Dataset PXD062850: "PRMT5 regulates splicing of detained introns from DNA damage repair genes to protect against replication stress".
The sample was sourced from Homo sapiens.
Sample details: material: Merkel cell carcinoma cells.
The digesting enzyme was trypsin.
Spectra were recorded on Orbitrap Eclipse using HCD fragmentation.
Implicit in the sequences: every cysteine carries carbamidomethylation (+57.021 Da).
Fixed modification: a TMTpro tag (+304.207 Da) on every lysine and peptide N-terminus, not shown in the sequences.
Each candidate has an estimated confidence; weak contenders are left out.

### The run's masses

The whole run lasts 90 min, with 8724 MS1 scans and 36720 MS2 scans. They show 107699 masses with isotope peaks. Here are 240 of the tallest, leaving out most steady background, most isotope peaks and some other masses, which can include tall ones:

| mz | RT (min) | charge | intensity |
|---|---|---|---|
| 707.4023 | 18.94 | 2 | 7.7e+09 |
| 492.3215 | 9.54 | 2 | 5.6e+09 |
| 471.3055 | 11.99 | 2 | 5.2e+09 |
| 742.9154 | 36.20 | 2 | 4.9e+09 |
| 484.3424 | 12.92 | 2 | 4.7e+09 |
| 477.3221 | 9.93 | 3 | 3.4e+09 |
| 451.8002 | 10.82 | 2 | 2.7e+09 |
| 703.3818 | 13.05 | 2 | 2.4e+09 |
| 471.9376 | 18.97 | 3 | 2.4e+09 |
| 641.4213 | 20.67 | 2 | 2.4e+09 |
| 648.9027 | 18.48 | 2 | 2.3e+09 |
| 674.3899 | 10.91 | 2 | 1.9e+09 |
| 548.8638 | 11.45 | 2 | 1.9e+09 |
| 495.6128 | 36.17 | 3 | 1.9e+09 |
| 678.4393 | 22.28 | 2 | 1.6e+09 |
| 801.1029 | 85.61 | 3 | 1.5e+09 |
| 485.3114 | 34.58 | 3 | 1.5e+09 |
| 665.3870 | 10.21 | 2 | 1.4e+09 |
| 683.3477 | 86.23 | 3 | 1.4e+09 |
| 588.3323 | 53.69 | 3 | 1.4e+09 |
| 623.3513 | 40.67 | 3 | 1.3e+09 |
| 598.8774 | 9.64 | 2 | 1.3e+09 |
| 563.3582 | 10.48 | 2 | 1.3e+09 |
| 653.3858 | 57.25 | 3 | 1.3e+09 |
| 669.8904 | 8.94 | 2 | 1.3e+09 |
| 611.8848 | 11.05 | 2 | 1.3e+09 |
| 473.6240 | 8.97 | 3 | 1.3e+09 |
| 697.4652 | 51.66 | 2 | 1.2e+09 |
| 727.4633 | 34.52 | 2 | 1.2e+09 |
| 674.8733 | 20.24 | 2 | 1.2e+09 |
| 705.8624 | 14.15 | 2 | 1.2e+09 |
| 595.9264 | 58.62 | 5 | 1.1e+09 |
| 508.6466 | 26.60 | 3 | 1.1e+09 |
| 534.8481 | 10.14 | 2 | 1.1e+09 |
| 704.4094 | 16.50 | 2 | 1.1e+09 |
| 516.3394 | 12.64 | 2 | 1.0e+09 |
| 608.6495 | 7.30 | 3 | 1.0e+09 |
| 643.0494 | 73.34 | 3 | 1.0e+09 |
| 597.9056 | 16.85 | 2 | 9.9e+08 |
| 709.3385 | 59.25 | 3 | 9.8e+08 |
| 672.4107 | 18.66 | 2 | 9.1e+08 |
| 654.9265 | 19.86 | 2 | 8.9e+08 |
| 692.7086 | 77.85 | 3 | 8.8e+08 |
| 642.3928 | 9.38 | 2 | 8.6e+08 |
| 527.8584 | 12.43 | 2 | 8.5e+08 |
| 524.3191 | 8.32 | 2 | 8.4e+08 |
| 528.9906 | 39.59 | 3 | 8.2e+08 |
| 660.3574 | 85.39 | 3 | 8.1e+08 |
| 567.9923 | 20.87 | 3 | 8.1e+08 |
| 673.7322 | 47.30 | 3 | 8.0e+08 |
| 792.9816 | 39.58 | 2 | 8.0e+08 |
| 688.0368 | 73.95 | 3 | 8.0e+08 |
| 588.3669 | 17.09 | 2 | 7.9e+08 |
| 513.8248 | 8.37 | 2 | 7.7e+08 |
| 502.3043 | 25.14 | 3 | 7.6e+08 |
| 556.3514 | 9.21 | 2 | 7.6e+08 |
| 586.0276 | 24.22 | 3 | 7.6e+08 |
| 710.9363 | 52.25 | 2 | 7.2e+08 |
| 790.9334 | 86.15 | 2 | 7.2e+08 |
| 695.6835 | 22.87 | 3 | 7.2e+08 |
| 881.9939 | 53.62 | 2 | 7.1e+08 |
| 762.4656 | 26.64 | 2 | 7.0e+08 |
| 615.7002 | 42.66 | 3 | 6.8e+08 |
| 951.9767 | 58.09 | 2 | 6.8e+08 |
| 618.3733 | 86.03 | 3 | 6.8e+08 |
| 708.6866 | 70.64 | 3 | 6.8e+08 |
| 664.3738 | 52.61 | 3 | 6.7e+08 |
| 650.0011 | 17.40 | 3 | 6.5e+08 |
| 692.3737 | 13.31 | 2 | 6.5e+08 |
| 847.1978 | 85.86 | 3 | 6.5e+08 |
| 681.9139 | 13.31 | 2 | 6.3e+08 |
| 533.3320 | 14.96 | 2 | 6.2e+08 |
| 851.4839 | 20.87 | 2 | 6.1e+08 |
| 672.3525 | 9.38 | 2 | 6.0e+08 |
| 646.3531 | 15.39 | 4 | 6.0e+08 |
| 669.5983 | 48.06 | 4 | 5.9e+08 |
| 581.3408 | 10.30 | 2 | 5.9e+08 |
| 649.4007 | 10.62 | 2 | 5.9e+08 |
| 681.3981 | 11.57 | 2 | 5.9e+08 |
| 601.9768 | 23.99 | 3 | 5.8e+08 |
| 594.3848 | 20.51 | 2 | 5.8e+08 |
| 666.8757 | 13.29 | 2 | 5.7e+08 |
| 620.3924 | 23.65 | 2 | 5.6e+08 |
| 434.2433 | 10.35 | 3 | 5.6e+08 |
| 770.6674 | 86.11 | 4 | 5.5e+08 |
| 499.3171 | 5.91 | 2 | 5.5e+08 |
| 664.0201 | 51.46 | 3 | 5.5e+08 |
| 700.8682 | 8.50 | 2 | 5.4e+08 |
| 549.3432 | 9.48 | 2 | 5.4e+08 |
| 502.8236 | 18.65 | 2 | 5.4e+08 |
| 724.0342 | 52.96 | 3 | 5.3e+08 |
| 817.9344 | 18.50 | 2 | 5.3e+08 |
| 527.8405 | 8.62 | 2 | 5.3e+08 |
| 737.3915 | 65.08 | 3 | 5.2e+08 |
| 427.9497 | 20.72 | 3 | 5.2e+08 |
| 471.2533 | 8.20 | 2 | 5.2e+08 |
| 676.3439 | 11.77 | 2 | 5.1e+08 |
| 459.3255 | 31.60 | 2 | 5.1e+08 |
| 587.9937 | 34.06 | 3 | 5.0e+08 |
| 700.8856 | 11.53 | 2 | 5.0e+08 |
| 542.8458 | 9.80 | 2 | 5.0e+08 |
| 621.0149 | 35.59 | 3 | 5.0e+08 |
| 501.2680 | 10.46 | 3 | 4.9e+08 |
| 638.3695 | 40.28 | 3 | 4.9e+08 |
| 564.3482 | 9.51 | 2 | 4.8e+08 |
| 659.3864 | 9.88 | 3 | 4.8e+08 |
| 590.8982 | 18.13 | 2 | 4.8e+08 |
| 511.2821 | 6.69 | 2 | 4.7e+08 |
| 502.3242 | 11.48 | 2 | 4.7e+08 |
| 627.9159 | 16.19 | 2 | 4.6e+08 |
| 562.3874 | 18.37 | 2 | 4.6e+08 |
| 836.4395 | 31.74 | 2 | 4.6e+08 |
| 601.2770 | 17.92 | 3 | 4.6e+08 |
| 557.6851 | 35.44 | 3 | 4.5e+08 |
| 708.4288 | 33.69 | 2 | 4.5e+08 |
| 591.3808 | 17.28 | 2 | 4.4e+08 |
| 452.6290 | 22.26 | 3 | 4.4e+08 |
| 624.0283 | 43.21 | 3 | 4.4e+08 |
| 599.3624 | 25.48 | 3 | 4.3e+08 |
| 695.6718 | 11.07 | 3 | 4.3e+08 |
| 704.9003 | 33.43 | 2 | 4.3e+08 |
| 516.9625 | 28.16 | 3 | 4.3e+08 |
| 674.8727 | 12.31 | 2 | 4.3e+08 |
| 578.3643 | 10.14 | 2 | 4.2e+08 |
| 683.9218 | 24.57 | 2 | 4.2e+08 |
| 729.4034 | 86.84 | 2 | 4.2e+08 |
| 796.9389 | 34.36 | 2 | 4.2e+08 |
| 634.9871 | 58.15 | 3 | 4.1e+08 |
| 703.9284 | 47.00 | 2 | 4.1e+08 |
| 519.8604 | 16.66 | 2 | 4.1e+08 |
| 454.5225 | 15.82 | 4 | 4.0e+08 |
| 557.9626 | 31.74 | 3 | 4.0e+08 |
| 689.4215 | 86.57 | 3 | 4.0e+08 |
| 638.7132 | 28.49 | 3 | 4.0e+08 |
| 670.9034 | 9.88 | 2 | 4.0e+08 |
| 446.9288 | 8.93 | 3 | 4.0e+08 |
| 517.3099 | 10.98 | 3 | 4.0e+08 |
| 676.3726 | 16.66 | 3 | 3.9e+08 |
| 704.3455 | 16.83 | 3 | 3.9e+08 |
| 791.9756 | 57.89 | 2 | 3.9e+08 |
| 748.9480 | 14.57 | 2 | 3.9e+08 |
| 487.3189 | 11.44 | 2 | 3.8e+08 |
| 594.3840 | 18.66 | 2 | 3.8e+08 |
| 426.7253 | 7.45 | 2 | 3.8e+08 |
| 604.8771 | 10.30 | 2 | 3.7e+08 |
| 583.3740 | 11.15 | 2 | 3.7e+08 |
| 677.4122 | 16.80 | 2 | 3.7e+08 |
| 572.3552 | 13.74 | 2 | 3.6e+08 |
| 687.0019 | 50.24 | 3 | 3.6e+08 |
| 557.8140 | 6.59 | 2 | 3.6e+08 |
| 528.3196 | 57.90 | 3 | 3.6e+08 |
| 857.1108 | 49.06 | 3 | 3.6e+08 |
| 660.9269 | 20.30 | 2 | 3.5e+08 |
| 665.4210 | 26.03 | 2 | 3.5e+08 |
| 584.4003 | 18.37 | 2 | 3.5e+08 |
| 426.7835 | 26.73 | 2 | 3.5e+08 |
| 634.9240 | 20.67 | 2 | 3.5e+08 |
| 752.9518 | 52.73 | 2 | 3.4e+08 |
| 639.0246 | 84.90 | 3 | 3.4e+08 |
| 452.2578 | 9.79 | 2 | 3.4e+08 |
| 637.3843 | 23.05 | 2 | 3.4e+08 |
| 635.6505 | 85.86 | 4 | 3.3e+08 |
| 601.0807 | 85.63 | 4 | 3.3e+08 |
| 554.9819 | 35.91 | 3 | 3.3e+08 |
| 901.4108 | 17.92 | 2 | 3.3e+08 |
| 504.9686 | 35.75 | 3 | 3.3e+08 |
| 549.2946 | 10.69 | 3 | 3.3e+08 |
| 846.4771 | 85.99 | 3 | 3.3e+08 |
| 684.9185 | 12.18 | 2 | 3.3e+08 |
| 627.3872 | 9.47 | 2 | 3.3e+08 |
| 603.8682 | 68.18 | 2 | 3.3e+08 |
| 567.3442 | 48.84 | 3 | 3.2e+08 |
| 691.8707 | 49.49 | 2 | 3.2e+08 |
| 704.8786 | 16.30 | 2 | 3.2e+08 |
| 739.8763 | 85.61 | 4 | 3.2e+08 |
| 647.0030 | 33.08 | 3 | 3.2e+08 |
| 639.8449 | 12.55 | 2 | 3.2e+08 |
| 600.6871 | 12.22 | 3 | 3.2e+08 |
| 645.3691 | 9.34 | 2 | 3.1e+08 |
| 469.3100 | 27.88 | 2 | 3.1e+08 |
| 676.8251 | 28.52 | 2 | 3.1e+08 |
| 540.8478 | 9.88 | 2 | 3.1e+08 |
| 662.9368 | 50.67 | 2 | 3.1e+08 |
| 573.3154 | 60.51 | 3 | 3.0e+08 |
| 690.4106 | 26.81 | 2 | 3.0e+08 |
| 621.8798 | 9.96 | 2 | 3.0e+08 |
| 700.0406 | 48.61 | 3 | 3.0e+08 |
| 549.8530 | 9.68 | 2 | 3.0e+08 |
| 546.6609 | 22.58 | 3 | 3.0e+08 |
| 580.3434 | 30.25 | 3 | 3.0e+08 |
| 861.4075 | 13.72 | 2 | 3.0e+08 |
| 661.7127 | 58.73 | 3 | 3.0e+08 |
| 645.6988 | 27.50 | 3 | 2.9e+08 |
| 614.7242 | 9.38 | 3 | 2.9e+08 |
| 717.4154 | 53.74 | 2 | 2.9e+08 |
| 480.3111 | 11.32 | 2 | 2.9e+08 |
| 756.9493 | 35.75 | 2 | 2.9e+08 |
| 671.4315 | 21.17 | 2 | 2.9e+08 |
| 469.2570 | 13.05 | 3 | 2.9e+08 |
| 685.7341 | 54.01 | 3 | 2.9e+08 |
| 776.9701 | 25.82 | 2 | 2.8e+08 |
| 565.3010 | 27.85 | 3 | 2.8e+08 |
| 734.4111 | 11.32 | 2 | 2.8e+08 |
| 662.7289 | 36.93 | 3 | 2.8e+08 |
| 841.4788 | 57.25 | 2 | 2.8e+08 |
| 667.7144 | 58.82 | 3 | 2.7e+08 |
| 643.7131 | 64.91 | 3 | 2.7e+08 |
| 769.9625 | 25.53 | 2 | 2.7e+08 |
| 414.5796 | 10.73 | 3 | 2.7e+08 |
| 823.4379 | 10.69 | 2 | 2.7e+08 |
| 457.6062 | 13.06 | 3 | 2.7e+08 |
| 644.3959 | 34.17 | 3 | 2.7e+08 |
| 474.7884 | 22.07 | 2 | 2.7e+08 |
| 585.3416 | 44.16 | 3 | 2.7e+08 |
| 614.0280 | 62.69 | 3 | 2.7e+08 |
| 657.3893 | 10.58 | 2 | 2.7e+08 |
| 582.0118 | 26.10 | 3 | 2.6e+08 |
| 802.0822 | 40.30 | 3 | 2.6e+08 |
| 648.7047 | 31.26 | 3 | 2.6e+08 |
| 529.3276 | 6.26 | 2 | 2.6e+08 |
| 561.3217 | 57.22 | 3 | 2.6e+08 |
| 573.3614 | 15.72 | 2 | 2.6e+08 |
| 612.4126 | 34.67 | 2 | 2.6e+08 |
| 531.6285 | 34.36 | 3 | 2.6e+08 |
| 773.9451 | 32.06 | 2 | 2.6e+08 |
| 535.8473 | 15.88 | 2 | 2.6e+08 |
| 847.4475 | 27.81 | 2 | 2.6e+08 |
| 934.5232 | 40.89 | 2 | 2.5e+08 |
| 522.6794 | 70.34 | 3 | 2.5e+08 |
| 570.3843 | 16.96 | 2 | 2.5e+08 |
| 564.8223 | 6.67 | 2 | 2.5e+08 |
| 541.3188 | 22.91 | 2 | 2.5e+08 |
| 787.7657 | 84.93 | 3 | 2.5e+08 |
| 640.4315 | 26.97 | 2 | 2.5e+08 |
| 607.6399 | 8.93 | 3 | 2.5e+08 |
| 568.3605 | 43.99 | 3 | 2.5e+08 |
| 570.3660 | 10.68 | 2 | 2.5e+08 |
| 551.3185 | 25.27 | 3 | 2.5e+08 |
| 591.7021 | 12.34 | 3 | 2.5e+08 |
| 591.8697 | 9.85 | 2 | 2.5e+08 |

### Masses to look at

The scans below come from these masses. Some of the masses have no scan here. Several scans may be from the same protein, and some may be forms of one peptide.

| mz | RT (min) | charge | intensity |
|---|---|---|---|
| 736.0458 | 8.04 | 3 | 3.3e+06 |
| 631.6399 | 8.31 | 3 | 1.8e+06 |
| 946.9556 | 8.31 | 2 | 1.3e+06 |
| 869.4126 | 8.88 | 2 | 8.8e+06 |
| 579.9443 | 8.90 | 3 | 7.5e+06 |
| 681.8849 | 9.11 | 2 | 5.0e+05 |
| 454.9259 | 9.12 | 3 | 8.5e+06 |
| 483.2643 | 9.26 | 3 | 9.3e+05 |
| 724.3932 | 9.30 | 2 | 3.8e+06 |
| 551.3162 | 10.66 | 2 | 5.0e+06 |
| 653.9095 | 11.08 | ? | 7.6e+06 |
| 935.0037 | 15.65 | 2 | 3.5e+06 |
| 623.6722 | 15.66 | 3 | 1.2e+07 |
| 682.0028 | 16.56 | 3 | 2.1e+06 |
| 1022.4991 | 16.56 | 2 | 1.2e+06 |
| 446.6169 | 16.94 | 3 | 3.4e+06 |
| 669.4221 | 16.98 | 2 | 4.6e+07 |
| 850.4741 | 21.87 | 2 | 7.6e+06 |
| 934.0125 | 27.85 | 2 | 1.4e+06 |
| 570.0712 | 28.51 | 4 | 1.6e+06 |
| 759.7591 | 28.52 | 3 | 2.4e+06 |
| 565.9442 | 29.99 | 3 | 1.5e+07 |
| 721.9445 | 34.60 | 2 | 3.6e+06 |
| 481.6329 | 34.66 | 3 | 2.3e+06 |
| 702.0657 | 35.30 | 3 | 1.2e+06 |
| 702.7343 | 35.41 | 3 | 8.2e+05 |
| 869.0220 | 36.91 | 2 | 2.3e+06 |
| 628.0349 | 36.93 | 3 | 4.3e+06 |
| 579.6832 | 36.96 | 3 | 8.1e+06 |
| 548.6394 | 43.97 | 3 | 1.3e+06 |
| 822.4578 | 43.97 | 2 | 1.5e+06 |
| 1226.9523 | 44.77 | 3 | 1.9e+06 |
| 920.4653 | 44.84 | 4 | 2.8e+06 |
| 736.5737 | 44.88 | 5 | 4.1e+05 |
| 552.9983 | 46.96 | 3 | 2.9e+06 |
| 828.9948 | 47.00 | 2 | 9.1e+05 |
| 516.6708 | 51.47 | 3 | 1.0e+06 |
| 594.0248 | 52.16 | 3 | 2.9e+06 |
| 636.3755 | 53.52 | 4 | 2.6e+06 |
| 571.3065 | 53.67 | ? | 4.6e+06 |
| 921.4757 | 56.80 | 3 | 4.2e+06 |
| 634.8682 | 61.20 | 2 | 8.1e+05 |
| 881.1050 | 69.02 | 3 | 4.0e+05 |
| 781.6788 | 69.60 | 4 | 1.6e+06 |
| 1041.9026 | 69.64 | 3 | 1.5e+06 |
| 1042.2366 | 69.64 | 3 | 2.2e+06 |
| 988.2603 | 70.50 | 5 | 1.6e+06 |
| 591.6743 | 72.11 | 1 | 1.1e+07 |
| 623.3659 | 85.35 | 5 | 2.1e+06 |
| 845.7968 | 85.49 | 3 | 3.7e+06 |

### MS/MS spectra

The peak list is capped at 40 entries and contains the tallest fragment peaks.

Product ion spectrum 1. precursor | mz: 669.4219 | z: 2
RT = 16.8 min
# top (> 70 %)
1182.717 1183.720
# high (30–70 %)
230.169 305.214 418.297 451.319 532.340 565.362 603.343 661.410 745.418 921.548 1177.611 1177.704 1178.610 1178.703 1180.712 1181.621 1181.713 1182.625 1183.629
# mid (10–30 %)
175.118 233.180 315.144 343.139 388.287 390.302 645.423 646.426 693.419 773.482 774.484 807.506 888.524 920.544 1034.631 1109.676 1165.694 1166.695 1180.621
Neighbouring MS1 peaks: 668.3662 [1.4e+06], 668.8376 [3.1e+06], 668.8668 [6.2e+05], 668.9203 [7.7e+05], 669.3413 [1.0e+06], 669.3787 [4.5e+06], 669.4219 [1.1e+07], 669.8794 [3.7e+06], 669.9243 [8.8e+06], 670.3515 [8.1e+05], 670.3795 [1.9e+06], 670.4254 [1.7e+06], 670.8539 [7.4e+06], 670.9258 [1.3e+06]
Ions assigned:
intact tag 305.214
a1+ 390.302
b1+ 418.297
y1+ 451.319
b2+ 532.340
y3+ 565.362
b3+ 645.423
y4+ 693.419
b4+ 773.482
y6+ 920.544
Proposed sequence: LNLQGGK
Confidence: 98%
Not ruled out: none

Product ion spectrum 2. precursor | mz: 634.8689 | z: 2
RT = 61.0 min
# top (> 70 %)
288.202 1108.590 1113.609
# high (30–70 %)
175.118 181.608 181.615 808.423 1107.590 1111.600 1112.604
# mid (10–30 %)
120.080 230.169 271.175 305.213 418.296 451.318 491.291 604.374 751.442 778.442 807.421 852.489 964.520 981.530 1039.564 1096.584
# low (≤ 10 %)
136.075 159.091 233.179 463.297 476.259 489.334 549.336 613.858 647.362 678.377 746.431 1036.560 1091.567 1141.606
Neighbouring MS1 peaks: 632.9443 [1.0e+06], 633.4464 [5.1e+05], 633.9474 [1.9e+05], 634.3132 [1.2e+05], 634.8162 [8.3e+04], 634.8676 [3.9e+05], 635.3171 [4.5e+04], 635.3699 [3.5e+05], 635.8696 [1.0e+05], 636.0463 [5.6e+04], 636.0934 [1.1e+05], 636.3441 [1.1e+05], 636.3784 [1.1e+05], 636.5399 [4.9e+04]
Ions assigned:
imm. F 120.080
imm. W 159.091
y1+ 175.118
y2-NH3+ 271.175
y2+ 288.202
intact tag 305.213
a1+ 463.297
b1+ 491.291
b2+ 604.374
b3+ 751.442
y6+ 778.442
b4+ 852.489
b5+ 981.530
Proposed sequence: WLFTEIR
Confidence: 99%
Not ruled out: none

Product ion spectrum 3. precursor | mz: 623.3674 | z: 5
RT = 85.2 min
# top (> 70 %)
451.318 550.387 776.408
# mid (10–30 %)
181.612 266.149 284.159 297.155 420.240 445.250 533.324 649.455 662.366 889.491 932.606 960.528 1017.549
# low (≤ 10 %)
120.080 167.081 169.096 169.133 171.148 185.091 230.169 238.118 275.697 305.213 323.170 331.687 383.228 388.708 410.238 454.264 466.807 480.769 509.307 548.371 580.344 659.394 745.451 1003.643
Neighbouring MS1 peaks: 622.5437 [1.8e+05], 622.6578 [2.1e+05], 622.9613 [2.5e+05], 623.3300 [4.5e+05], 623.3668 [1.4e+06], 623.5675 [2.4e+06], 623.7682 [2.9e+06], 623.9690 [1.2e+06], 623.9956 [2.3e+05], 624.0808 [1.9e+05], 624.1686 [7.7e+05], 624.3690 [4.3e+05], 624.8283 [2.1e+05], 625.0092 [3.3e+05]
Ions assigned:
internal PS-H2O 167.081
internal PA 169.096
internal PS 185.091
internal PVS-H2O 266.149
y2++ 275.697
internal PVS 284.159
internal PAQ 297.155
intact tag 305.213
internal PSVV 383.228
internal PAQL 410.238
b1+ 420.240
y1+ 451.318
y6++ 466.807
internal PAQLV 509.307
b2+ 533.324
y2+ 550.387
internal PAQLVA 580.344
y3+ 649.455
b3+ 662.366
b4+ 776.408
b5+ 889.491
y6+ 932.606
b6+ 960.528
y7+ 1003.643
b7+ 1017.549
Proposed sequence: DLENLAGPVSLSTPAQLVAPSVVVK
Confidence: 99%
Not ruled out: none

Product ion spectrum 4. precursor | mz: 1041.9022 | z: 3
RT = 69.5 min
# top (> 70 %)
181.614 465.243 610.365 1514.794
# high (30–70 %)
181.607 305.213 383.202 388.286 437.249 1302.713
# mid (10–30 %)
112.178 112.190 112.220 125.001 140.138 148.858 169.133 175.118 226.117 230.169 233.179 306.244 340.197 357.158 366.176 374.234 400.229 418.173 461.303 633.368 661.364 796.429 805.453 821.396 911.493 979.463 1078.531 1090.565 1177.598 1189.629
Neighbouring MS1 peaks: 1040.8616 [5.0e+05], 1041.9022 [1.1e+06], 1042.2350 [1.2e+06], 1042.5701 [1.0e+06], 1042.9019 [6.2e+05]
Ions assigned:
y1+ 175.118
internal PQ 226.117
intact tag 305.213
internal PVC 357.158
y3-NH3+ 383.202
y3+ 400.229
internal VCTG 418.173
a1+ 437.249
b1+ 465.243
y5+ 610.365
a3+ 633.368
b3+ 661.364
y7+ 796.429
b9++ 805.453
b4+ 821.396
b11++ 911.493
b6+ 979.463
b7+ 1078.531
y9+ 1090.565
b8+ 1177.598
y10+ 1189.629
y11+ 1302.713
y13+ 1514.794
Proposed sequence: CPVCTGVVKPDIVFFGEPLPQR
Confidence: 99%
Not ruled out: none

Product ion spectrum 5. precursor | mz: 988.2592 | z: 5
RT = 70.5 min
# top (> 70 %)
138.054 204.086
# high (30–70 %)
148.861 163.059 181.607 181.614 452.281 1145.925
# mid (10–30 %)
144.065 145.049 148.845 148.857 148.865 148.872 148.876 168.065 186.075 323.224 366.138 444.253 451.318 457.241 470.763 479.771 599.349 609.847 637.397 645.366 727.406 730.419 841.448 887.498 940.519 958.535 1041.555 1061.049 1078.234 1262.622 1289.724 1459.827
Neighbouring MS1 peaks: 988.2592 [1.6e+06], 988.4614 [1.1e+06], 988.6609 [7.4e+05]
Ions assigned: no ion series assigned
Proposed sequence: unknown

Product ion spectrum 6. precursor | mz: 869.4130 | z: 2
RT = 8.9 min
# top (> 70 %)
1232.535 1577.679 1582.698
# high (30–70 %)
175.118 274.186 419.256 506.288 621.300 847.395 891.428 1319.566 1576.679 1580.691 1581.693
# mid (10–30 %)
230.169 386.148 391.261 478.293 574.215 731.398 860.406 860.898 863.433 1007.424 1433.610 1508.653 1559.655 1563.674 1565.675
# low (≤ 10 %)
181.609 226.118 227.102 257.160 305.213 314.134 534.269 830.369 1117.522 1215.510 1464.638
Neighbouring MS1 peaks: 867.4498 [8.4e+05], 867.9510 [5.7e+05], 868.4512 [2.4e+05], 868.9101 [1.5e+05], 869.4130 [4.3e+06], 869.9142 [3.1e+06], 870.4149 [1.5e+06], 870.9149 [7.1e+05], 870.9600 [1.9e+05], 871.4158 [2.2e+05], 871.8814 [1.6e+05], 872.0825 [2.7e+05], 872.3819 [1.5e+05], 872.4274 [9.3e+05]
Ions assigned:
y1+ 175.118
internal PQ 226.118
internal PE 227.102
y2-NH3+ 257.160
y2+ 274.186
intact tag 305.213
internal PES 314.134
internal PQC 386.148
a1+ 391.261
b1+ 419.256
a2+ 478.293
b2+ 506.288
y4+ 534.269
internal PESME 574.215
y5+ 621.300
b4+ 731.398
y7-NH3+ 830.369
y7+ 847.395
prec-H2O++ 860.406
prec-NH3++ 860.898
a5+ 863.433
b5+ 891.428
y8+ 1007.424
b7+ 1117.522
y10-NH3+ 1215.510
y10+ 1232.535
y11+ 1319.566
b10+ 1464.638
Proposed sequence: NSPQCPESMEVR
Confidence: 99%
Not ruled out: none

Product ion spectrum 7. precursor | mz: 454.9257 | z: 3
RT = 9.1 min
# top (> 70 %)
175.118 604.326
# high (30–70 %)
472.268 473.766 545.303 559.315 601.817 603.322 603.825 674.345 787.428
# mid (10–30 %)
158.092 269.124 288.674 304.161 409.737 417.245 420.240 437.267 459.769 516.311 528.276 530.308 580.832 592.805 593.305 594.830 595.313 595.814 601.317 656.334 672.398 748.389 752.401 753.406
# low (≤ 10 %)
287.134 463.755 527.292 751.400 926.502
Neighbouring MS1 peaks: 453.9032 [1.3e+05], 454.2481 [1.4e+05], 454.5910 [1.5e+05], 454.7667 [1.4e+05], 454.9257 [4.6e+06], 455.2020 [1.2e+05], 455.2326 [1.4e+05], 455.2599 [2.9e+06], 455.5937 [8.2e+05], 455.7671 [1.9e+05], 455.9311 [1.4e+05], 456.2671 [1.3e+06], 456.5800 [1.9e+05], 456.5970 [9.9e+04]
Ions assigned:
y1-NH3+ 158.092
y1+ 175.118
y2-NH3+ 287.134
b2++ 288.674
y2+ 304.161
b4++ 409.737
y3+ 417.245
b1+ 420.240
y7-NH3++ 463.755
y7++ 472.268
b5++ 473.766
y4-H2O+ 527.292
y4-NH3+ 528.276
b6++ 530.308
y4+ 545.303
b2-NH3+ 559.315
b7++ 594.830
y5-H2O+ 656.334
b3-NH3+ 672.398
y5+ 674.345
y6+ 787.428
y7-NH3+ 926.502
Proposed sequence: DRLEQLER
Confidence: 99%
Not ruled out: none

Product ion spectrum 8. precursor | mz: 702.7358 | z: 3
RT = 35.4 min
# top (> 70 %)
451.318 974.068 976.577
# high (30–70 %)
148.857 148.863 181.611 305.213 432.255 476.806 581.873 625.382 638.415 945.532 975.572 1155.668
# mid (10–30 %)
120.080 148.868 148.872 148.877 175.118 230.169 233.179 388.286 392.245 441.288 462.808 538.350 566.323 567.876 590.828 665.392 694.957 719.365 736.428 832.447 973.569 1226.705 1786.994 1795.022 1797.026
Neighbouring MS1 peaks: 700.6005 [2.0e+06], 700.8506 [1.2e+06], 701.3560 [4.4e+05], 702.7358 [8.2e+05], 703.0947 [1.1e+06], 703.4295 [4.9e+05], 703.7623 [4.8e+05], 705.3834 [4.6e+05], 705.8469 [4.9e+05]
Ions assigned:
imm. F 120.080
intact tag 305.213
y1+ 451.318
y2+ 538.350
b2+ 566.323
y3+ 625.382
b3+ 665.392
b4+ 736.428
Proposed sequence: FNVATQNVSTLSSK with an M+2 precursor
Confidence: 85%
Not ruled out: none

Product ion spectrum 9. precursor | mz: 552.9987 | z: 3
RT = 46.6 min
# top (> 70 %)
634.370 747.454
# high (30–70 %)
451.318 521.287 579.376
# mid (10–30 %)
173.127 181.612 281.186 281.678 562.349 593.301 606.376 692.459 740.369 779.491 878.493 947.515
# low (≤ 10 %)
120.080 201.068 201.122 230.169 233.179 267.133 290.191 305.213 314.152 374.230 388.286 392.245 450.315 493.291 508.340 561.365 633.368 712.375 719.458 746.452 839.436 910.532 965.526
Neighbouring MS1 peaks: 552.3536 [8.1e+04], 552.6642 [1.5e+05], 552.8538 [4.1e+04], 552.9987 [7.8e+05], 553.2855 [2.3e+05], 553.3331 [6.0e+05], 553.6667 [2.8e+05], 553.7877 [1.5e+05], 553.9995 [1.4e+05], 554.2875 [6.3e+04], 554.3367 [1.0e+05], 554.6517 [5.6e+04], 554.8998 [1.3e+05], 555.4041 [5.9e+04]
Ions assigned:
internal SL-CO 173.127
internal SL 201.122
y2-NH3++ 281.678
y2++ 290.191
intact tag 305.213
b1+ 392.245
y1+ 451.318
a2+ 493.291
b2+ 521.287
y2-H2O+ 561.365
y2-NH3+ 562.349
y2+ 579.376
a3+ 606.376
y8++ 633.368
b3+ 634.370
y3+ 692.459
a4+ 719.458
b4+ 747.454
y4+ 779.491
b5+ 878.493
y5+ 910.532
b6-H2O+ 947.515
b6+ 965.526
Proposed sequence: SEILMSLQK
Confidence: 99%
Not ruled out: none

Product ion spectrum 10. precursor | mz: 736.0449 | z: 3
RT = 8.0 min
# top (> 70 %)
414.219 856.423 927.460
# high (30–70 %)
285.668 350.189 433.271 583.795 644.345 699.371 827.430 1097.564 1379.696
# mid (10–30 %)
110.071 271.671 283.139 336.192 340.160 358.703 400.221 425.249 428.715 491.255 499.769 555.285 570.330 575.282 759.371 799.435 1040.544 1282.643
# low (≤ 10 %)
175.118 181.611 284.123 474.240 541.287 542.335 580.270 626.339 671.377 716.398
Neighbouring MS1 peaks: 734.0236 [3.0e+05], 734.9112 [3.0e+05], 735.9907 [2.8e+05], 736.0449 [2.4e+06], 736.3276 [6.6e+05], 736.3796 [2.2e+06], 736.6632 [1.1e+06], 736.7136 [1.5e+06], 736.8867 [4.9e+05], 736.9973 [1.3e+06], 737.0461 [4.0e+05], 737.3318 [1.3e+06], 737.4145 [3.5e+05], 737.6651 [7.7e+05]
Ions assigned:
imm. H 110.071
y1+ 175.118
internal QPG 283.139
internal APD 284.123
b2++ 285.668
internal PGQG 340.160
b3++ 350.189
b4++ 414.219
y8++ 428.715
b1+ 433.271
y4+ 474.240
b6++ 491.255
a2+ 542.335
b7++ 555.285
b2+ 570.330
b8-NH3++ 575.282
b8++ 583.795
y6+ 644.345
a3+ 671.377
b3+ 699.371
y7+ 759.371
a4+ 799.435
b4+ 827.430
y8+ 856.423
y9+ 927.460
y10+ 1040.544
y11+ 1097.564
y13+ 1282.643
y14+ 1379.696
Proposed sequence: QHEQPGQGIAPDAVNGQR
Confidence: 99%
Not ruled out: none

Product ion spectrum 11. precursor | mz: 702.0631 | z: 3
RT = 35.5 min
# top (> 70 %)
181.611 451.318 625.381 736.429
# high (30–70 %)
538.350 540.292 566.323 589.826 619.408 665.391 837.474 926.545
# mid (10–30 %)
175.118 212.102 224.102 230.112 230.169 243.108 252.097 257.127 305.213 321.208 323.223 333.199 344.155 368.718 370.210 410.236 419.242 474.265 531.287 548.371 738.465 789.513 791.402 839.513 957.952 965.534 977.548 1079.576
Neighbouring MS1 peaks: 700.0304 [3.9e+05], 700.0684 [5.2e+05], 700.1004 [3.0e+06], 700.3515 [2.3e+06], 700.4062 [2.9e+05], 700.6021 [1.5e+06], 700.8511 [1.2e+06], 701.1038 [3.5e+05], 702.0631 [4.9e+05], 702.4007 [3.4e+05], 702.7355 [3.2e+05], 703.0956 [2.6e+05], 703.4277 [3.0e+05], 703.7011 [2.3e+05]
Ions assigned:
internal TQ-H2O 212.102
internal TQ 230.112
internal QN 243.108
intact tag 305.213
internal TQN 344.155
y1+ 451.318
y2+ 538.350
b2+ 566.323
y3+ 625.381
b3+ 665.391
b4+ 736.429
y4+ 738.465
b5+ 837.474
y5+ 839.513
y6+ 926.545
b6+ 965.534
b7+ 1079.576
Proposed sequence: FNVATQNVSTLSSK
Confidence: 99%
Not ruled out: none

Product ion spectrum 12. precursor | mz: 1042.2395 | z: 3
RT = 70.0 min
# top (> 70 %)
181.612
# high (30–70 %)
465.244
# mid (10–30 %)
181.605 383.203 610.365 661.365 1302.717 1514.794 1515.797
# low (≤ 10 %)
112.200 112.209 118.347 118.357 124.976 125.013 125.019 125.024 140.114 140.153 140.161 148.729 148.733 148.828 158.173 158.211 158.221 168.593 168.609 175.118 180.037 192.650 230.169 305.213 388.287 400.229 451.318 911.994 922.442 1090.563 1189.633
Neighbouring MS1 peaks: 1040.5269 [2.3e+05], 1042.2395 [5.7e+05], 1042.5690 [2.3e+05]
Ions assigned:
y1+ 175.118
intact tag 305.213
y3-NH3+ 383.203
y3+ 400.229
b1+ 465.244
y5+ 610.365
b3+ 661.365
b5+ 922.442
y9+ 1090.563
y10+ 1189.633
y11+ 1302.717
y13+ 1514.794
y13+ iso1 1515.797
Proposed sequence: CPVCTGVVKPDIVFFGEPLPQR with an M+1 precursor
Confidence: 90%
Not ruled out: none

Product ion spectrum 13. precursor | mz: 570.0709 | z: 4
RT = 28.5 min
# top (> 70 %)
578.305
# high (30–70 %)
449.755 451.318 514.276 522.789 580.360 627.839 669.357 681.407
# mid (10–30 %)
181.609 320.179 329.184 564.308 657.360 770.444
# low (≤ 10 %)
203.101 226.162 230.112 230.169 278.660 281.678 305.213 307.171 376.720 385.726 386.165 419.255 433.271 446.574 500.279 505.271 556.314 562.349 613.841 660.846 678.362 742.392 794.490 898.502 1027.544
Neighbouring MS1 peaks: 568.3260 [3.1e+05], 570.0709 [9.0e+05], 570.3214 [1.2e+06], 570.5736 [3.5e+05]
Ions assigned:
y1++ 226.162
internal TQ 230.112
b2++ 278.660
y2-H2O++ 281.678
intact tag 305.213
b3-H2O++ 320.179
b3++ 329.184
b4-H2O++ 376.720
b4++ 385.726
internal QEQ 386.165
b1+ 419.255
b5++ 449.755
y1+ 451.318
b6-H2O++ 505.271
b6++ 514.276
b2+ 556.314
y2-H2O+ 562.349
b7++ 578.305
y2+ 580.360
b8++ 627.839
b3+ 657.360
b9-H2O++ 669.357
b9++ 678.362
y3+ 681.407
b10++ 742.392
b4+ 770.444
y4+ 794.490
b5+ 898.502
b6+ 1027.544
Proposed sequence: NHTLQEQVTQLTEK
Confidence: 99%
Not ruled out: none

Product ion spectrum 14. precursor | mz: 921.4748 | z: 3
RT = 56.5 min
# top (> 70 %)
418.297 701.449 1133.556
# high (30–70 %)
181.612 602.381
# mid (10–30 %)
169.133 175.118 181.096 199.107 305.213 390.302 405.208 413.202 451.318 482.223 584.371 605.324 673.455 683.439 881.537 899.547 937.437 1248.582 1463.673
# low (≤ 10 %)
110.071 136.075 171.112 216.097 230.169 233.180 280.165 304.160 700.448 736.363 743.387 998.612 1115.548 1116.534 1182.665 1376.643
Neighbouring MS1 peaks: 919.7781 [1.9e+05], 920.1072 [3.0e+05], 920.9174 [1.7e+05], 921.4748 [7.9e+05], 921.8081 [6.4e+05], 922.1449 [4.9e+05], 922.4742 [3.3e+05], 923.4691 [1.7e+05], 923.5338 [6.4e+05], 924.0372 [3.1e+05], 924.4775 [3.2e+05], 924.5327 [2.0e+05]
Ions assigned:
internal PT-CO 171.112
y1+ 175.118
internal PT-H2O 181.096
internal PT 199.107
internal SQ 216.097
y2+ 304.160
intact tag 305.213
a1+ 390.302
y3+ 405.208
internal PTVD 413.202
b1+ 418.297
b3-H2O+ 584.371
b3+ 602.381
y5+ 605.324
a4+ 673.455
b4-H2O+ 683.439
b4+ 701.449
y6+ 736.363
b6-H2O+ 881.537
b6+ 899.547
y8+ 937.437
b7+ 998.612
y10-H2O+ 1115.548
y10-NH3+ 1116.534
y10+ 1133.556
b9-H2O+ 1182.665
y11+ 1248.582
y12+ 1376.643
y13+ 1463.673
Proposed sequence: LPSVPTVDSVSQDPVSNMSITER
Confidence: 99%
Not ruled out: none

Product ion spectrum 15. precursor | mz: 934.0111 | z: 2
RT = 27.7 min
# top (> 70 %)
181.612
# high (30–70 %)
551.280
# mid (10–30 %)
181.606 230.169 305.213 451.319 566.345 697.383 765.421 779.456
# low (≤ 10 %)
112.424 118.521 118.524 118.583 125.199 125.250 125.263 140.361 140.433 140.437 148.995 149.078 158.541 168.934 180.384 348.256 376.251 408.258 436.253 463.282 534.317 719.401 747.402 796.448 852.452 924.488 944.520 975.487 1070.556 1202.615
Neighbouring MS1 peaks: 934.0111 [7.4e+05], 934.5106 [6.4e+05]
Ions assigned:
intact tag 305.213
a1+ 408.258
b1+ 436.253
y1+ 451.319
b2+ 551.280
y2+ 566.345
b4+ 747.402
y4+ 779.456
b6+ 975.487
b7-H2O+ 1070.556
b8+ 1202.615
Proposed sequence: MDPVNNINVDK
Confidence: 99%
Not ruled out: none

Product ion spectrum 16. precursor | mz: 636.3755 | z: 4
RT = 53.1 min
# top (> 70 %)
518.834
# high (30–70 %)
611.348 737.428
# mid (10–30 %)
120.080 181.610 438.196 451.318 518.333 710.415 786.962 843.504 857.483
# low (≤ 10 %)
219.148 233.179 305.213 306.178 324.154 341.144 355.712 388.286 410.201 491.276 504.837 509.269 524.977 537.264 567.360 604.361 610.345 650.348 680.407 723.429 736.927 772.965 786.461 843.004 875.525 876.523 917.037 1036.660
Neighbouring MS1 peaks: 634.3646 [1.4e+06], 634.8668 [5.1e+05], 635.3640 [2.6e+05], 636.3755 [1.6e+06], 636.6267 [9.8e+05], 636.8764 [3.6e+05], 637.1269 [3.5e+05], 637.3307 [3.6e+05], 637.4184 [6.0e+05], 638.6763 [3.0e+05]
Ions assigned:
imm. F 120.080
intact tag 305.213
y2++ 306.178
internal PPE 324.154
internal PEN 341.144
y3++ 355.712
internal PPEN 438.196
y1+ 451.318
b2+ 491.276
b4++ 518.834
internal PPENV 537.264
b5++ 567.360
b3+ 604.361
y2+ 611.348
internal PPENVL 650.348
b7++ 680.407
y3+ 710.415
b8++ 737.428
b9++ 786.962
b10++ 843.504
y4+ 857.483
b11++ 917.037
b4+ 1036.660
Proposed sequence: ADIKPPENVLFVCK
Confidence: 99%
Not ruled out: none

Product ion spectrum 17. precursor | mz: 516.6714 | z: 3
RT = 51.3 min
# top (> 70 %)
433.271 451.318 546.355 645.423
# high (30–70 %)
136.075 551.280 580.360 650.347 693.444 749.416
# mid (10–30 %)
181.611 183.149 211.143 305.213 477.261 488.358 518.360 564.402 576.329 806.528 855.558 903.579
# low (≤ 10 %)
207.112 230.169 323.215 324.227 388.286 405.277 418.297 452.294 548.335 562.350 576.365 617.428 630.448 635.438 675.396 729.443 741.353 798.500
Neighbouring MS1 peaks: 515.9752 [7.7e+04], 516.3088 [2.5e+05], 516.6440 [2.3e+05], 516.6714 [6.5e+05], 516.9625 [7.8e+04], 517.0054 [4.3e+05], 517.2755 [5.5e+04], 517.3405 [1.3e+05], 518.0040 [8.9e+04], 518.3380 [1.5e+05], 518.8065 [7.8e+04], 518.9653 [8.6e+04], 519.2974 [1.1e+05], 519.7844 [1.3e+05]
Ions assigned:
internal PL-CO 183.149
internal PL 211.143
intact tag 305.213
internal PLL 324.227
a1+ 405.277
b1+ 433.271
y1+ 451.318
y5++ 452.294
a2+ 518.360
b2+ 546.355
y2-H2O+ 562.350
y2+ 580.360
a3+ 617.428
b3+ 645.423
y3+ 693.444
y4+ 806.528
b5+ 855.558
y5+ 903.579
Proposed sequence: QIVPLLEK
Confidence: 99%
Not ruled out: none

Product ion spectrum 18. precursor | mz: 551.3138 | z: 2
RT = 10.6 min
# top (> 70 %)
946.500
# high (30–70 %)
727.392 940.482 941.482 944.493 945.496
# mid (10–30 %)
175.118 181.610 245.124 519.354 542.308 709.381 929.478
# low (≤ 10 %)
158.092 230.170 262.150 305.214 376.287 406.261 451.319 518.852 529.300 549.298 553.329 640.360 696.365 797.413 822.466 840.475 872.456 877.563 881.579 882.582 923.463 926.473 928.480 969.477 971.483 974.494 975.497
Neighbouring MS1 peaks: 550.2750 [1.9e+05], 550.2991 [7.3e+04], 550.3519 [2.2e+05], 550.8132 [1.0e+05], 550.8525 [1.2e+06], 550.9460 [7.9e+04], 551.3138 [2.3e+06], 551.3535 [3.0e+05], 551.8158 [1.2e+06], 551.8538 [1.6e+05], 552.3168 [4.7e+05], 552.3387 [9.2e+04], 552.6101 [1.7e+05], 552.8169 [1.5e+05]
Ions assigned:
y1-NH3+ 158.092
y1+ 175.118
y2-NH3+ 245.124
y2+ 262.150
intact tag 305.214
b1+ 406.261
prec-H2O++ 542.308
y5+ 549.298
b2+ 553.329
b3+ 640.360
y6+ 696.365
b4-H2O+ 709.381
b4+ 727.392
b5-H2O+ 822.466
b5+ 840.475
Proposed sequence: TFSSISR
Confidence: 99%
Not ruled out: none

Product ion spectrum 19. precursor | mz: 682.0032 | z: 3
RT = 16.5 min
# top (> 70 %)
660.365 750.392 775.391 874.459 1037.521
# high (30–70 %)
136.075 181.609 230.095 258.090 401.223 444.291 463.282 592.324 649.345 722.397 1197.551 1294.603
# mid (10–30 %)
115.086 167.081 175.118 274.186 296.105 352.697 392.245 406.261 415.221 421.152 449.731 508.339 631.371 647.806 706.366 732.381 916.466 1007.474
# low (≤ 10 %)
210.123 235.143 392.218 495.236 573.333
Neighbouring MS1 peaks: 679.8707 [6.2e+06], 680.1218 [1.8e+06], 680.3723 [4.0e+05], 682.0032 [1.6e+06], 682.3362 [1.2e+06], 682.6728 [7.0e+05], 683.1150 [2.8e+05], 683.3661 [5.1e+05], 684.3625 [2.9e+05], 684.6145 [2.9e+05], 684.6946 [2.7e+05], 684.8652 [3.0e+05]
Ions assigned:
imm. Y 136.075
y1+ 175.118
internal PC-CO 230.095
internal PC 258.090
y2+ 274.186
b1+ 392.245
internal PCY 421.152
y4+ 444.291
b2+ 463.282
y5+ 573.333
b3+ 592.324
y11++ 647.806
b4+ 649.345
y6+ 660.365
a5+ 722.397
b5-H2O+ 732.381
b5+ 750.392
y7+ 775.391
y8+ 874.459
b7+ 1007.474
y9+ 1037.521
y10+ 1197.551
y11+ 1294.603
Proposed sequence: SAEGTPCYVDSEGIVR
Confidence: 99%
Not ruled out: none

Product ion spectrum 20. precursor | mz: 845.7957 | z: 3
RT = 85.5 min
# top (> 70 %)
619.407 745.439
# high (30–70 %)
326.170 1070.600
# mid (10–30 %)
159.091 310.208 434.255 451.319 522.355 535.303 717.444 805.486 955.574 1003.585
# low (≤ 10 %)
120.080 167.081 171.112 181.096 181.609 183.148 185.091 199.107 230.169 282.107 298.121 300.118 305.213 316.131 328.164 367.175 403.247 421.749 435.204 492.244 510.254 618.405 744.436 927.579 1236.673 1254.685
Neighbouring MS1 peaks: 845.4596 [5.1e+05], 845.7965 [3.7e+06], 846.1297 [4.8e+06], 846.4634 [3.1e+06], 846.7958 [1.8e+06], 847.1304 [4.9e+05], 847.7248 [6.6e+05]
Ions assigned:
imm. F 120.080
imm. W 159.091
internal PS-H2O 167.081
internal TP-CO 171.112
internal TP-H2O 181.096
internal PS 185.091
internal TP 199.107
internal DPS-H2O 282.107
internal PSM-H2O 298.121
internal DPS 300.118
intact tag 305.213
y3++ 310.208
internal PSM 316.131
internal PID 326.170
y4++ 403.247
b1+ 434.255
y1+ 451.319
internal PIDPS 510.254
y2+ 522.355
b2+ 535.303
y3+ 619.407
a4+ 717.444
b4+ 745.439
y4+ 805.486
a6+ 927.579
b6+ 955.574
y6+ 1003.585
b7+ 1070.600
b9-H2O+ 1236.673
b9+ 1254.685
Proposed sequence: ETPLPIDPSMFPTWPAK
Confidence: 99%
Not ruled out: none

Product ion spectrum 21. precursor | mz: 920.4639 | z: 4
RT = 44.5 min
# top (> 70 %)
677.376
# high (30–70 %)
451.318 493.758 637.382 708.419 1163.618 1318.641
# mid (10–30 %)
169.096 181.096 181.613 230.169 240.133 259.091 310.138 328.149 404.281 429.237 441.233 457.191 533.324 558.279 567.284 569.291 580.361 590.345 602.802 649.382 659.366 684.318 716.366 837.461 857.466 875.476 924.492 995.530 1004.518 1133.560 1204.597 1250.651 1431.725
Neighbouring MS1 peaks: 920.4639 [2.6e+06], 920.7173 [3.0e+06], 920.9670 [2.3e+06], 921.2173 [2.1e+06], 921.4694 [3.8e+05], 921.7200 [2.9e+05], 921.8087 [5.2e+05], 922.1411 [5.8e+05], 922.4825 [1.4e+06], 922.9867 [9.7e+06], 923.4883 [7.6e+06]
Ions assigned:
internal PA 169.096
internal PAA 240.133
internal EE 259.091
internal PTE-H2O 310.138
internal PTE 328.149
b1+ 404.281
internal LPTE 441.233
y1+ 451.318
internal PTEE 457.191
b2+ 533.324
internal PTELQ 569.291
y2+ 580.361
b3+ 590.345
y3+ 637.382
a4+ 649.382
b4-H2O+ 659.366
b4+ 677.376
internal PTELQD 684.318
y4+ 708.419
y5+ 837.461
b6-H2O+ 857.466
b6+ 875.476
y6+ 924.492
y7+ 995.530
b7+ 1004.518
b8+ 1133.560
y9+ 1163.618
b9+ 1204.597
y10+ 1250.651
b10+ 1318.641
b11+ 1431.725
Proposed sequence: VEGSPTEEANLPTELQDNSLSPAASEAGEK
Confidence: 99%
Not ruled out: none

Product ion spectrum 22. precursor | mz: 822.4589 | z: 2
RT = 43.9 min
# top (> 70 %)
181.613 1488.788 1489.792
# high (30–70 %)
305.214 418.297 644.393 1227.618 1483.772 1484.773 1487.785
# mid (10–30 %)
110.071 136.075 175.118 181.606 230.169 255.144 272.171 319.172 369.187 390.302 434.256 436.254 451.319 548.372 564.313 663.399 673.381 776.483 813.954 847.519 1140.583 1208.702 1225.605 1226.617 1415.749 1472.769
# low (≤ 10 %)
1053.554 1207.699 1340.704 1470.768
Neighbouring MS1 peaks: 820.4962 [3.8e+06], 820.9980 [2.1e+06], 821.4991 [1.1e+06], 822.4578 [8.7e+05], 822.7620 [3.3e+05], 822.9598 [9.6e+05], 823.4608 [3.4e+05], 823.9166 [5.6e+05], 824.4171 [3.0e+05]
Ions assigned:
imm. Y 136.075
y1+ 175.118
y2-NH3+ 255.144
y2+ 272.171
intact tag 305.214
y3-NH3+ 369.187
a1+ 390.302
b1+ 418.297
b4+ 663.399
b5+ 776.483
b6+ 847.519
y11+ 1226.617
Proposed sequence: LSSAIAFTYNPR
Confidence: 99%
Not ruled out: none

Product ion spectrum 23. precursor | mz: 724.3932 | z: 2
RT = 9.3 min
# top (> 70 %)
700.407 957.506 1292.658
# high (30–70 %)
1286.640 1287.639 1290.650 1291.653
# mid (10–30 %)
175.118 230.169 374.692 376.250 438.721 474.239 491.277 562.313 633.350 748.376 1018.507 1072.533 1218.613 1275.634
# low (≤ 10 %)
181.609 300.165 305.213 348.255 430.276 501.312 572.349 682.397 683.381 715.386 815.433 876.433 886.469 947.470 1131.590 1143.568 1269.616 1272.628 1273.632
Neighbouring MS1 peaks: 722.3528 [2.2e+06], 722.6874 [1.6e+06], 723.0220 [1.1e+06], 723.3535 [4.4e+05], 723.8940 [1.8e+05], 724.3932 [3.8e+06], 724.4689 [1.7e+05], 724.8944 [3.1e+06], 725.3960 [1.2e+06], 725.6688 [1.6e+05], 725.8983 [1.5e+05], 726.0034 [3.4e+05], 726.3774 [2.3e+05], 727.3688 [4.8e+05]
Ions assigned:
y1+ 175.118
y3-NH3+ 300.165
intact tag 305.213
a1+ 348.255
b1+ 376.250
y4+ 430.276
b2+ 491.277
y5+ 501.312
b3+ 562.313
y6+ 572.349
b4+ 633.350
y7-NH3+ 683.381
y7+ 700.407
prec-H2O++ 715.386
b5+ 748.376
y8+ 815.433
b6+ 876.433
y9+ 886.469
b7+ 947.470
y10+ 957.506
b8+ 1018.507
y11+ 1072.533
b9+ 1131.590
Proposed sequence: ADAADQAALAAR
Confidence: 99%
Not ruled out: none

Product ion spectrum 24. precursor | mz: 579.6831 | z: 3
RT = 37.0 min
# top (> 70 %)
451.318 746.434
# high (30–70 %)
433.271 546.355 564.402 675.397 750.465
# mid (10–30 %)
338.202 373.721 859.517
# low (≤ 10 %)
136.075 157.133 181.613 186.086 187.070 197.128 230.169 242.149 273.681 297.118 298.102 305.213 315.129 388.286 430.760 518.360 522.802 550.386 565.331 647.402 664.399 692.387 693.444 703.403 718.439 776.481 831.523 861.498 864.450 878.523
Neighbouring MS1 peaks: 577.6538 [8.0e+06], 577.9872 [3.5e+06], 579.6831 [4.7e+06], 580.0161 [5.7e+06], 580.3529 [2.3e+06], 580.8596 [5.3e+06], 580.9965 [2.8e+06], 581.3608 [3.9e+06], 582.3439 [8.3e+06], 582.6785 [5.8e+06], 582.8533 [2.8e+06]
Ions assigned:
internal QG 186.086
internal GE 187.070
internal LQ 242.149
internal QGE-H2O 297.118
intact tag 305.213
internal QGE 315.129
y5-H2O++ 430.760
b1+ 433.271
y1+ 451.318
a2+ 518.360
b2+ 546.355
y2+ 564.402
a3+ 647.402
b3+ 675.397
y3+ 693.444
a4+ 718.439
b4+ 746.434
y4+ 750.465
a5+ 831.523
b5+ 859.517
y5-NH3+ 861.498
y5+ 878.523
Proposed sequence: QIEALQGELK
Confidence: 99%
Not ruled out: none

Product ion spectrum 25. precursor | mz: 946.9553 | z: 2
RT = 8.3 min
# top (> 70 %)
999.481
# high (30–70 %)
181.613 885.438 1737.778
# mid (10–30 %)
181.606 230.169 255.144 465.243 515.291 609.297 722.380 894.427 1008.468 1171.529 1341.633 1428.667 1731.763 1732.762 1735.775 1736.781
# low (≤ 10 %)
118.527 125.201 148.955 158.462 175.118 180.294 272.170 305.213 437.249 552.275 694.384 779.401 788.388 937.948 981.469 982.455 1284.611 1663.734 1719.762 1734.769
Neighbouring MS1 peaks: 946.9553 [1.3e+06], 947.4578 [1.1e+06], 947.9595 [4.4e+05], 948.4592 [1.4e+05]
Ions assigned:
y1+ 175.118
y2-NH3+ 255.144
y2+ 272.170
intact tag 305.213
a1+ 437.249
b1+ 465.243
y5+ 515.291
b2+ 552.275
b3+ 609.297
a4+ 694.384
b4+ 722.380
b5+ 779.401
y8+ 788.388
y9+ 885.438
b6+ 894.427
prec-H2O++ 937.948
y10-H2O+ 981.469
y10-NH3+ 982.455
y10+ 999.481
b7+ 1008.468
y12+ 1171.529
y13+ 1284.611
y14+ 1341.633
y15+ 1428.667
Proposed sequence: CSGIGDNPGSETAAPR
Confidence: 99%
Not ruled out: none

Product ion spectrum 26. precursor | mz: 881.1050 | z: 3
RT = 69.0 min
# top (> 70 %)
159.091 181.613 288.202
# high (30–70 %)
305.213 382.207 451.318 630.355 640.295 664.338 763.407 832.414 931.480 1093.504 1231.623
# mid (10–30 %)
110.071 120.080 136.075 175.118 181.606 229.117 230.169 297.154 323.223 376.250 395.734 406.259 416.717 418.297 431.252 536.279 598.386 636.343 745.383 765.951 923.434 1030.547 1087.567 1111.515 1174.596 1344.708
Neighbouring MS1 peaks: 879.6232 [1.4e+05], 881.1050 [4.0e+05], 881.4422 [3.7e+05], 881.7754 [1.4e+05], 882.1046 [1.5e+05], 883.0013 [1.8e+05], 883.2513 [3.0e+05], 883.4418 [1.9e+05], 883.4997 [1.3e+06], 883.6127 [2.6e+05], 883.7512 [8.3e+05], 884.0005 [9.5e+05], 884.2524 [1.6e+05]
Ions assigned:
imm. W 159.091
y1+ 175.118
internal DL 229.117
y2+ 288.202
intact tag 305.213
b1+ 376.250
b2+ 536.279
y5+ 630.355
a3+ 636.343
b3+ 664.338
y6+ 745.383
b4+ 763.407
y7+ 832.414
b5+ 923.434
y8+ 931.480
y9+ 1030.547
y10+ 1087.567
b7-H2O+ 1093.504
b7+ 1111.515
y11+ 1174.596
y12+ 1231.623
y13+ 1344.708
Proposed sequence: ACQVCSTWIGSGVVSDLNDLR
Confidence: 99%
Not ruled out: none

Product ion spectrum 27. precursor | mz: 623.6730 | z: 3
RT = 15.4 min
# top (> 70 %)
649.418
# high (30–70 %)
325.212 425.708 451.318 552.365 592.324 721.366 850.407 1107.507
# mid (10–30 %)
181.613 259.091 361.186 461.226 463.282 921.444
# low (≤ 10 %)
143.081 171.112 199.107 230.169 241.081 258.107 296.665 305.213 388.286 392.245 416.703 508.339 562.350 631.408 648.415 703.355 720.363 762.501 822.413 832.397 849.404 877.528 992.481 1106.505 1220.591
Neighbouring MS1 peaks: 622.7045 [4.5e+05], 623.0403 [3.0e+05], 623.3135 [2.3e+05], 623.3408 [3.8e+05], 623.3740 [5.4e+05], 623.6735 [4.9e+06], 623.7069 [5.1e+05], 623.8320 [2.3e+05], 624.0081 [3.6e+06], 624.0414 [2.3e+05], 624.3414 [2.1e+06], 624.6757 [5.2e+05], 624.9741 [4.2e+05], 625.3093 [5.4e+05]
Ions assigned:
internal AA 143.081
internal PT-CO 171.112
internal PT 199.107
internal EE-H2O 241.081
internal AAD 258.107
internal EE 259.091
intact tag 305.213
y3++ 325.212
b1+ 392.245
y1+ 451.318
b2+ 463.282
y2+ 552.365
b3+ 592.324
y3-H2O+ 631.408
y3+ 649.418
b4-H2O+ 703.355
b4+ 721.366
y4+ 762.501
a5+ 822.413
b5-H2O+ 832.397
b5+ 850.407
y5+ 877.528
b6+ 921.444
b7+ 992.481
b8+ 1107.507
b9+ 1220.591
Proposed sequence: SAEEEAADLPTK
Confidence: 99%
Not ruled out: none

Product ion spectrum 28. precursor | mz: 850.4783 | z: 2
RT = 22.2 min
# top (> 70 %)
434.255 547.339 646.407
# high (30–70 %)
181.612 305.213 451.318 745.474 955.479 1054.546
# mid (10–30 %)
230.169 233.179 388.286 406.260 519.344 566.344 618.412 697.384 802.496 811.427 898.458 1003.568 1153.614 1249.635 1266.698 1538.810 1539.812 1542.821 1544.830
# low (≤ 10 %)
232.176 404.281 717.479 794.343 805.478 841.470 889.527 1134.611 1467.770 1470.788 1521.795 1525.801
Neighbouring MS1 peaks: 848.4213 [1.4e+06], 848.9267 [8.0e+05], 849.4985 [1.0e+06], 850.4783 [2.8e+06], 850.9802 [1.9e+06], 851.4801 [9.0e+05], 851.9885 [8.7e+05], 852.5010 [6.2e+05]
Ions assigned:
intact tag 305.213
a1+ 406.260
b1+ 434.255
y1+ 451.318
a2+ 519.344
b2+ 547.339
y2+ 566.344
a3+ 618.412
b3+ 646.407
y3+ 697.384
a4+ 717.479
b4+ 745.474
b5+ 802.496
y4+ 811.427
prec-H2O++ 841.470
b6+ 889.527
y5+ 898.458
y6+ 955.479
b7+ 1003.568
y7+ 1054.546
b8+ 1134.611
y8+ 1153.614
b9+ 1249.635
y9+ 1266.698
Proposed sequence: EIVVGSNMDK
Confidence: 99%
Not ruled out: none

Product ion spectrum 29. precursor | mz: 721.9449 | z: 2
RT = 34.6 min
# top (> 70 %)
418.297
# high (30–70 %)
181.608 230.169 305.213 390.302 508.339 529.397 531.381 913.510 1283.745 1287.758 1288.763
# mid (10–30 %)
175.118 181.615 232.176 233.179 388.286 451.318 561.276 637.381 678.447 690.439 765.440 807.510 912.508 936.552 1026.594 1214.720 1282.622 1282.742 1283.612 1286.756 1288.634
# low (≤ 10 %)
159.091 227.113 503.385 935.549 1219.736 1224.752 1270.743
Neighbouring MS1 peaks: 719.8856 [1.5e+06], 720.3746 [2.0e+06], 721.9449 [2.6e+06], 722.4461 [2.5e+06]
Ions assigned:
intact tag 305.213
a1+ 390.302
b1+ 418.297
y1+ 451.318
a2+ 503.385
y2+ 508.339
b2+ 531.381
y3+ 637.381
b3+ 678.447
y4+ 765.440
y5+ 912.508
b5+ 935.549
Proposed sequence: LIFQEGK
Confidence: 99%
Not ruled out: none

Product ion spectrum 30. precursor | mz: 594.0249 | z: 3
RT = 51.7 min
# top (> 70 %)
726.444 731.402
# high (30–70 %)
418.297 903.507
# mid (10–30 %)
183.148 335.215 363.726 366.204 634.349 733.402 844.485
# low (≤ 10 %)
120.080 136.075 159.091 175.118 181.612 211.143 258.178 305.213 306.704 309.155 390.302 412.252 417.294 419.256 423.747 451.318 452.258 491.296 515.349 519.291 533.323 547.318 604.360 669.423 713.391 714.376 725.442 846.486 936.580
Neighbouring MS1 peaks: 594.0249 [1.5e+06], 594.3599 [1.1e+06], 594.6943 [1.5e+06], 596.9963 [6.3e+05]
Ions assigned:
y1+ 175.118
internal PL-CO 183.148
internal PL 211.143
intact tag 305.213
internal PPGG 309.155
y7++ 366.204
a1+ 390.302
b1+ 418.297
b2+ 515.349
internal PPGGPL 519.291
y5+ 547.318
y6+ 634.349
b4+ 669.423
y7-H2O+ 713.391
y7-NH3+ 714.376
b5+ 726.444
y7+ 731.402
y8+ 844.485
b7+ 936.580
Proposed sequence: LPPGGPLLPSASLTR
Confidence: 99%
Not ruled out: none

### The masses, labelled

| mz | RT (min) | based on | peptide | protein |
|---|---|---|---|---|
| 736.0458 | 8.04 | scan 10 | QHEQPGQGIAPDAVNGQR | LRBA |
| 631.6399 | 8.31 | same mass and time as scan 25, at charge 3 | CSGIGDNPGSETAAPR | LRBA |
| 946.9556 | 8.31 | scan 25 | CSGIGDNPGSETAAPR | LRBA |
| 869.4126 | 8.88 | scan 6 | NSPQCPESMEVR | LRBA |
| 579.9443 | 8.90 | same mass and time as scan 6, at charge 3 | NSPQCPESMEVR | LRBA |
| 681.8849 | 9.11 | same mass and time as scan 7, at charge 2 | DRLEQLER | CDK11A (or a close relative) |
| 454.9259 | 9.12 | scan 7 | DRLEQLER | CDK11A (or a close relative) |
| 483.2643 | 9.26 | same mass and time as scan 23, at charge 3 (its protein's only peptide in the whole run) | ADAADQAALAAR | JPH1 (rests on one peptide) |
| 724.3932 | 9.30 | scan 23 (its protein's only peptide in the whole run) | ADAADQAALAAR | JPH1 (rests on one peptide) |
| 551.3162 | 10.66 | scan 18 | TFSSISR | LRBA |
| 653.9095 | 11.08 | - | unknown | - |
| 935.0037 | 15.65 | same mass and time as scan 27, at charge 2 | SAEEEAADLPTK | PCNP |
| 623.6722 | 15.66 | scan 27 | SAEEEAADLPTK | PCNP |
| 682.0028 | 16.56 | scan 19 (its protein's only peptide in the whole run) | SAEGTPCYVDSEGIVR | WDHD1 (rests on one peptide) |
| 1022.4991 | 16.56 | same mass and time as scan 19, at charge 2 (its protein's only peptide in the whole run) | SAEGTPCYVDSEGIVR | WDHD1 (rests on one peptide) |
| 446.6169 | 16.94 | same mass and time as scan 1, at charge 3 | LNLQGGK | LRBA |
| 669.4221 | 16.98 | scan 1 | LNLQGGK | LRBA |
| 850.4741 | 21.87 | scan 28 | EIVVGSNMDK | CDK11A (or a close relative) |
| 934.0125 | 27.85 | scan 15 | MDPVNNINVDK | LRBA |
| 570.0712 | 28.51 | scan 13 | NHTLQEQVTQLTEK | EEA1 |
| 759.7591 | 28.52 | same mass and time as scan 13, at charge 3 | NHTLQEQVTQLTEK | EEA1 |
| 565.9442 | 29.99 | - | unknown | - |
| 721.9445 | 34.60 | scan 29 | LIFQEGK | LRBA |
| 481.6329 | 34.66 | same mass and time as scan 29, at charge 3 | LIFQEGK | LRBA |
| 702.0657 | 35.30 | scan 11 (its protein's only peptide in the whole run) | FNVATQNVSTLSSK | SENP5 (rests on one peptide) |
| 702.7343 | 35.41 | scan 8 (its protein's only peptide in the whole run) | FNVATQNVSTLSSK with an M+2 precursor | SENP5 (rests on one peptide) |
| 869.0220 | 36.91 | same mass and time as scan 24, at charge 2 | QIEALQGELK | EEA1 |
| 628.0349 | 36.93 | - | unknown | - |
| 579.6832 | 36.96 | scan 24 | QIEALQGELK | EEA1 |
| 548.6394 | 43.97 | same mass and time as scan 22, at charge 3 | LSSAIAFTYNPR | LRBA |
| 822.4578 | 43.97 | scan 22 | LSSAIAFTYNPR | LRBA |
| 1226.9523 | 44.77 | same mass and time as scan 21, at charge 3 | VEGSPTEEANLPTELQDNSLSPAASEAGEK | LRBA |
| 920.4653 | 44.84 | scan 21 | VEGSPTEEANLPTELQDNSLSPAASEAGEK | LRBA |
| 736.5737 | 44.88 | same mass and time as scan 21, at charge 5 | VEGSPTEEANLPTELQDNSLSPAASEAGEK | LRBA |
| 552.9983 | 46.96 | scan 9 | SEILMSLQK | HEATR5B |
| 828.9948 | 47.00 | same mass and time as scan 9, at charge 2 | SEILMSLQK | HEATR5B |
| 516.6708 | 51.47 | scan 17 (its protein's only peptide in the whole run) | QIVPLLEK | THADA (rests on one peptide) |
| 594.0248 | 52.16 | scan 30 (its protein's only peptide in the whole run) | LPPGGPLLPSASLTR | CRTC1 (rests on one peptide) |
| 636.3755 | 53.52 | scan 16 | ADIKPPENVLFVCK | PPIL4 |
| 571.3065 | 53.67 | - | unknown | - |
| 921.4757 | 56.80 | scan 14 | LPSVPTVDSVSQDPVSNMSITER | LRBA |
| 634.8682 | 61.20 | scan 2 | WLFTEIR | LRBA |
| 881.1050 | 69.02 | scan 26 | ACQVCSTWIGSGVVSDLNDLR | HEATR5B |
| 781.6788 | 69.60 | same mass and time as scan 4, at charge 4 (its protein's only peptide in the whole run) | CPVCTGVVKPDIVFFGEPLPQR | SIRT3 (rests on one peptide) |
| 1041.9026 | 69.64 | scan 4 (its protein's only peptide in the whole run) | CPVCTGVVKPDIVFFGEPLPQR | SIRT3 (rests on one peptide) |
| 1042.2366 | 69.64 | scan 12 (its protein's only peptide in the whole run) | CPVCTGVVKPDIVFFGEPLPQR with an M+1 precursor | SIRT3 (rests on one peptide) |
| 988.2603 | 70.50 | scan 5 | unknown | - |
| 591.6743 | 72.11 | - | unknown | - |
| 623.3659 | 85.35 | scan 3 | DLENLAGPVSLSTPAQLVAPSVVVK | LRBA |
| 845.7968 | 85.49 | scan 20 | ETPLPIDPSMFPTWPAK | CDK11A (or a close relative) |

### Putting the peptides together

- Scans 1, 2, 3, 6, 10, 14, 15, 18, 21, 22, 25 and 29: 12 peptides of Lipopolysaccharide-responsive and beige-like anchor protein (LRBA, P50851). These scans cover residues 239-249, 413-424, 828-839, 1115-1144, 1154-1160, 1279-1296, 1777-1799, 2070-2094, 2133-2139, 2326-2332, 2339-2345 and 2675-2690 of its 2863 residues.
- Scans 7, 20 and 28: 3 peptides of Cyclin-dependent kinase 11A (CDK11A, Q9UQ88). These scans cover residues 154-161, 490-499 and 713-729 of its 783 residues. Each could also come from a close relative.
- Scans 9 and 26: 2 peptides of HEAT repeat-containing protein 5B (HEATR5B, Q9P2D3). These scans cover residues 154-162 and 1366-1386 of its 2071 residues.
- Scans 13 and 24: 2 peptides of Early endosome antigen 1 (EEA1, Q15075). These scans cover residues 570-583 and 974-983 of its 1411 residues.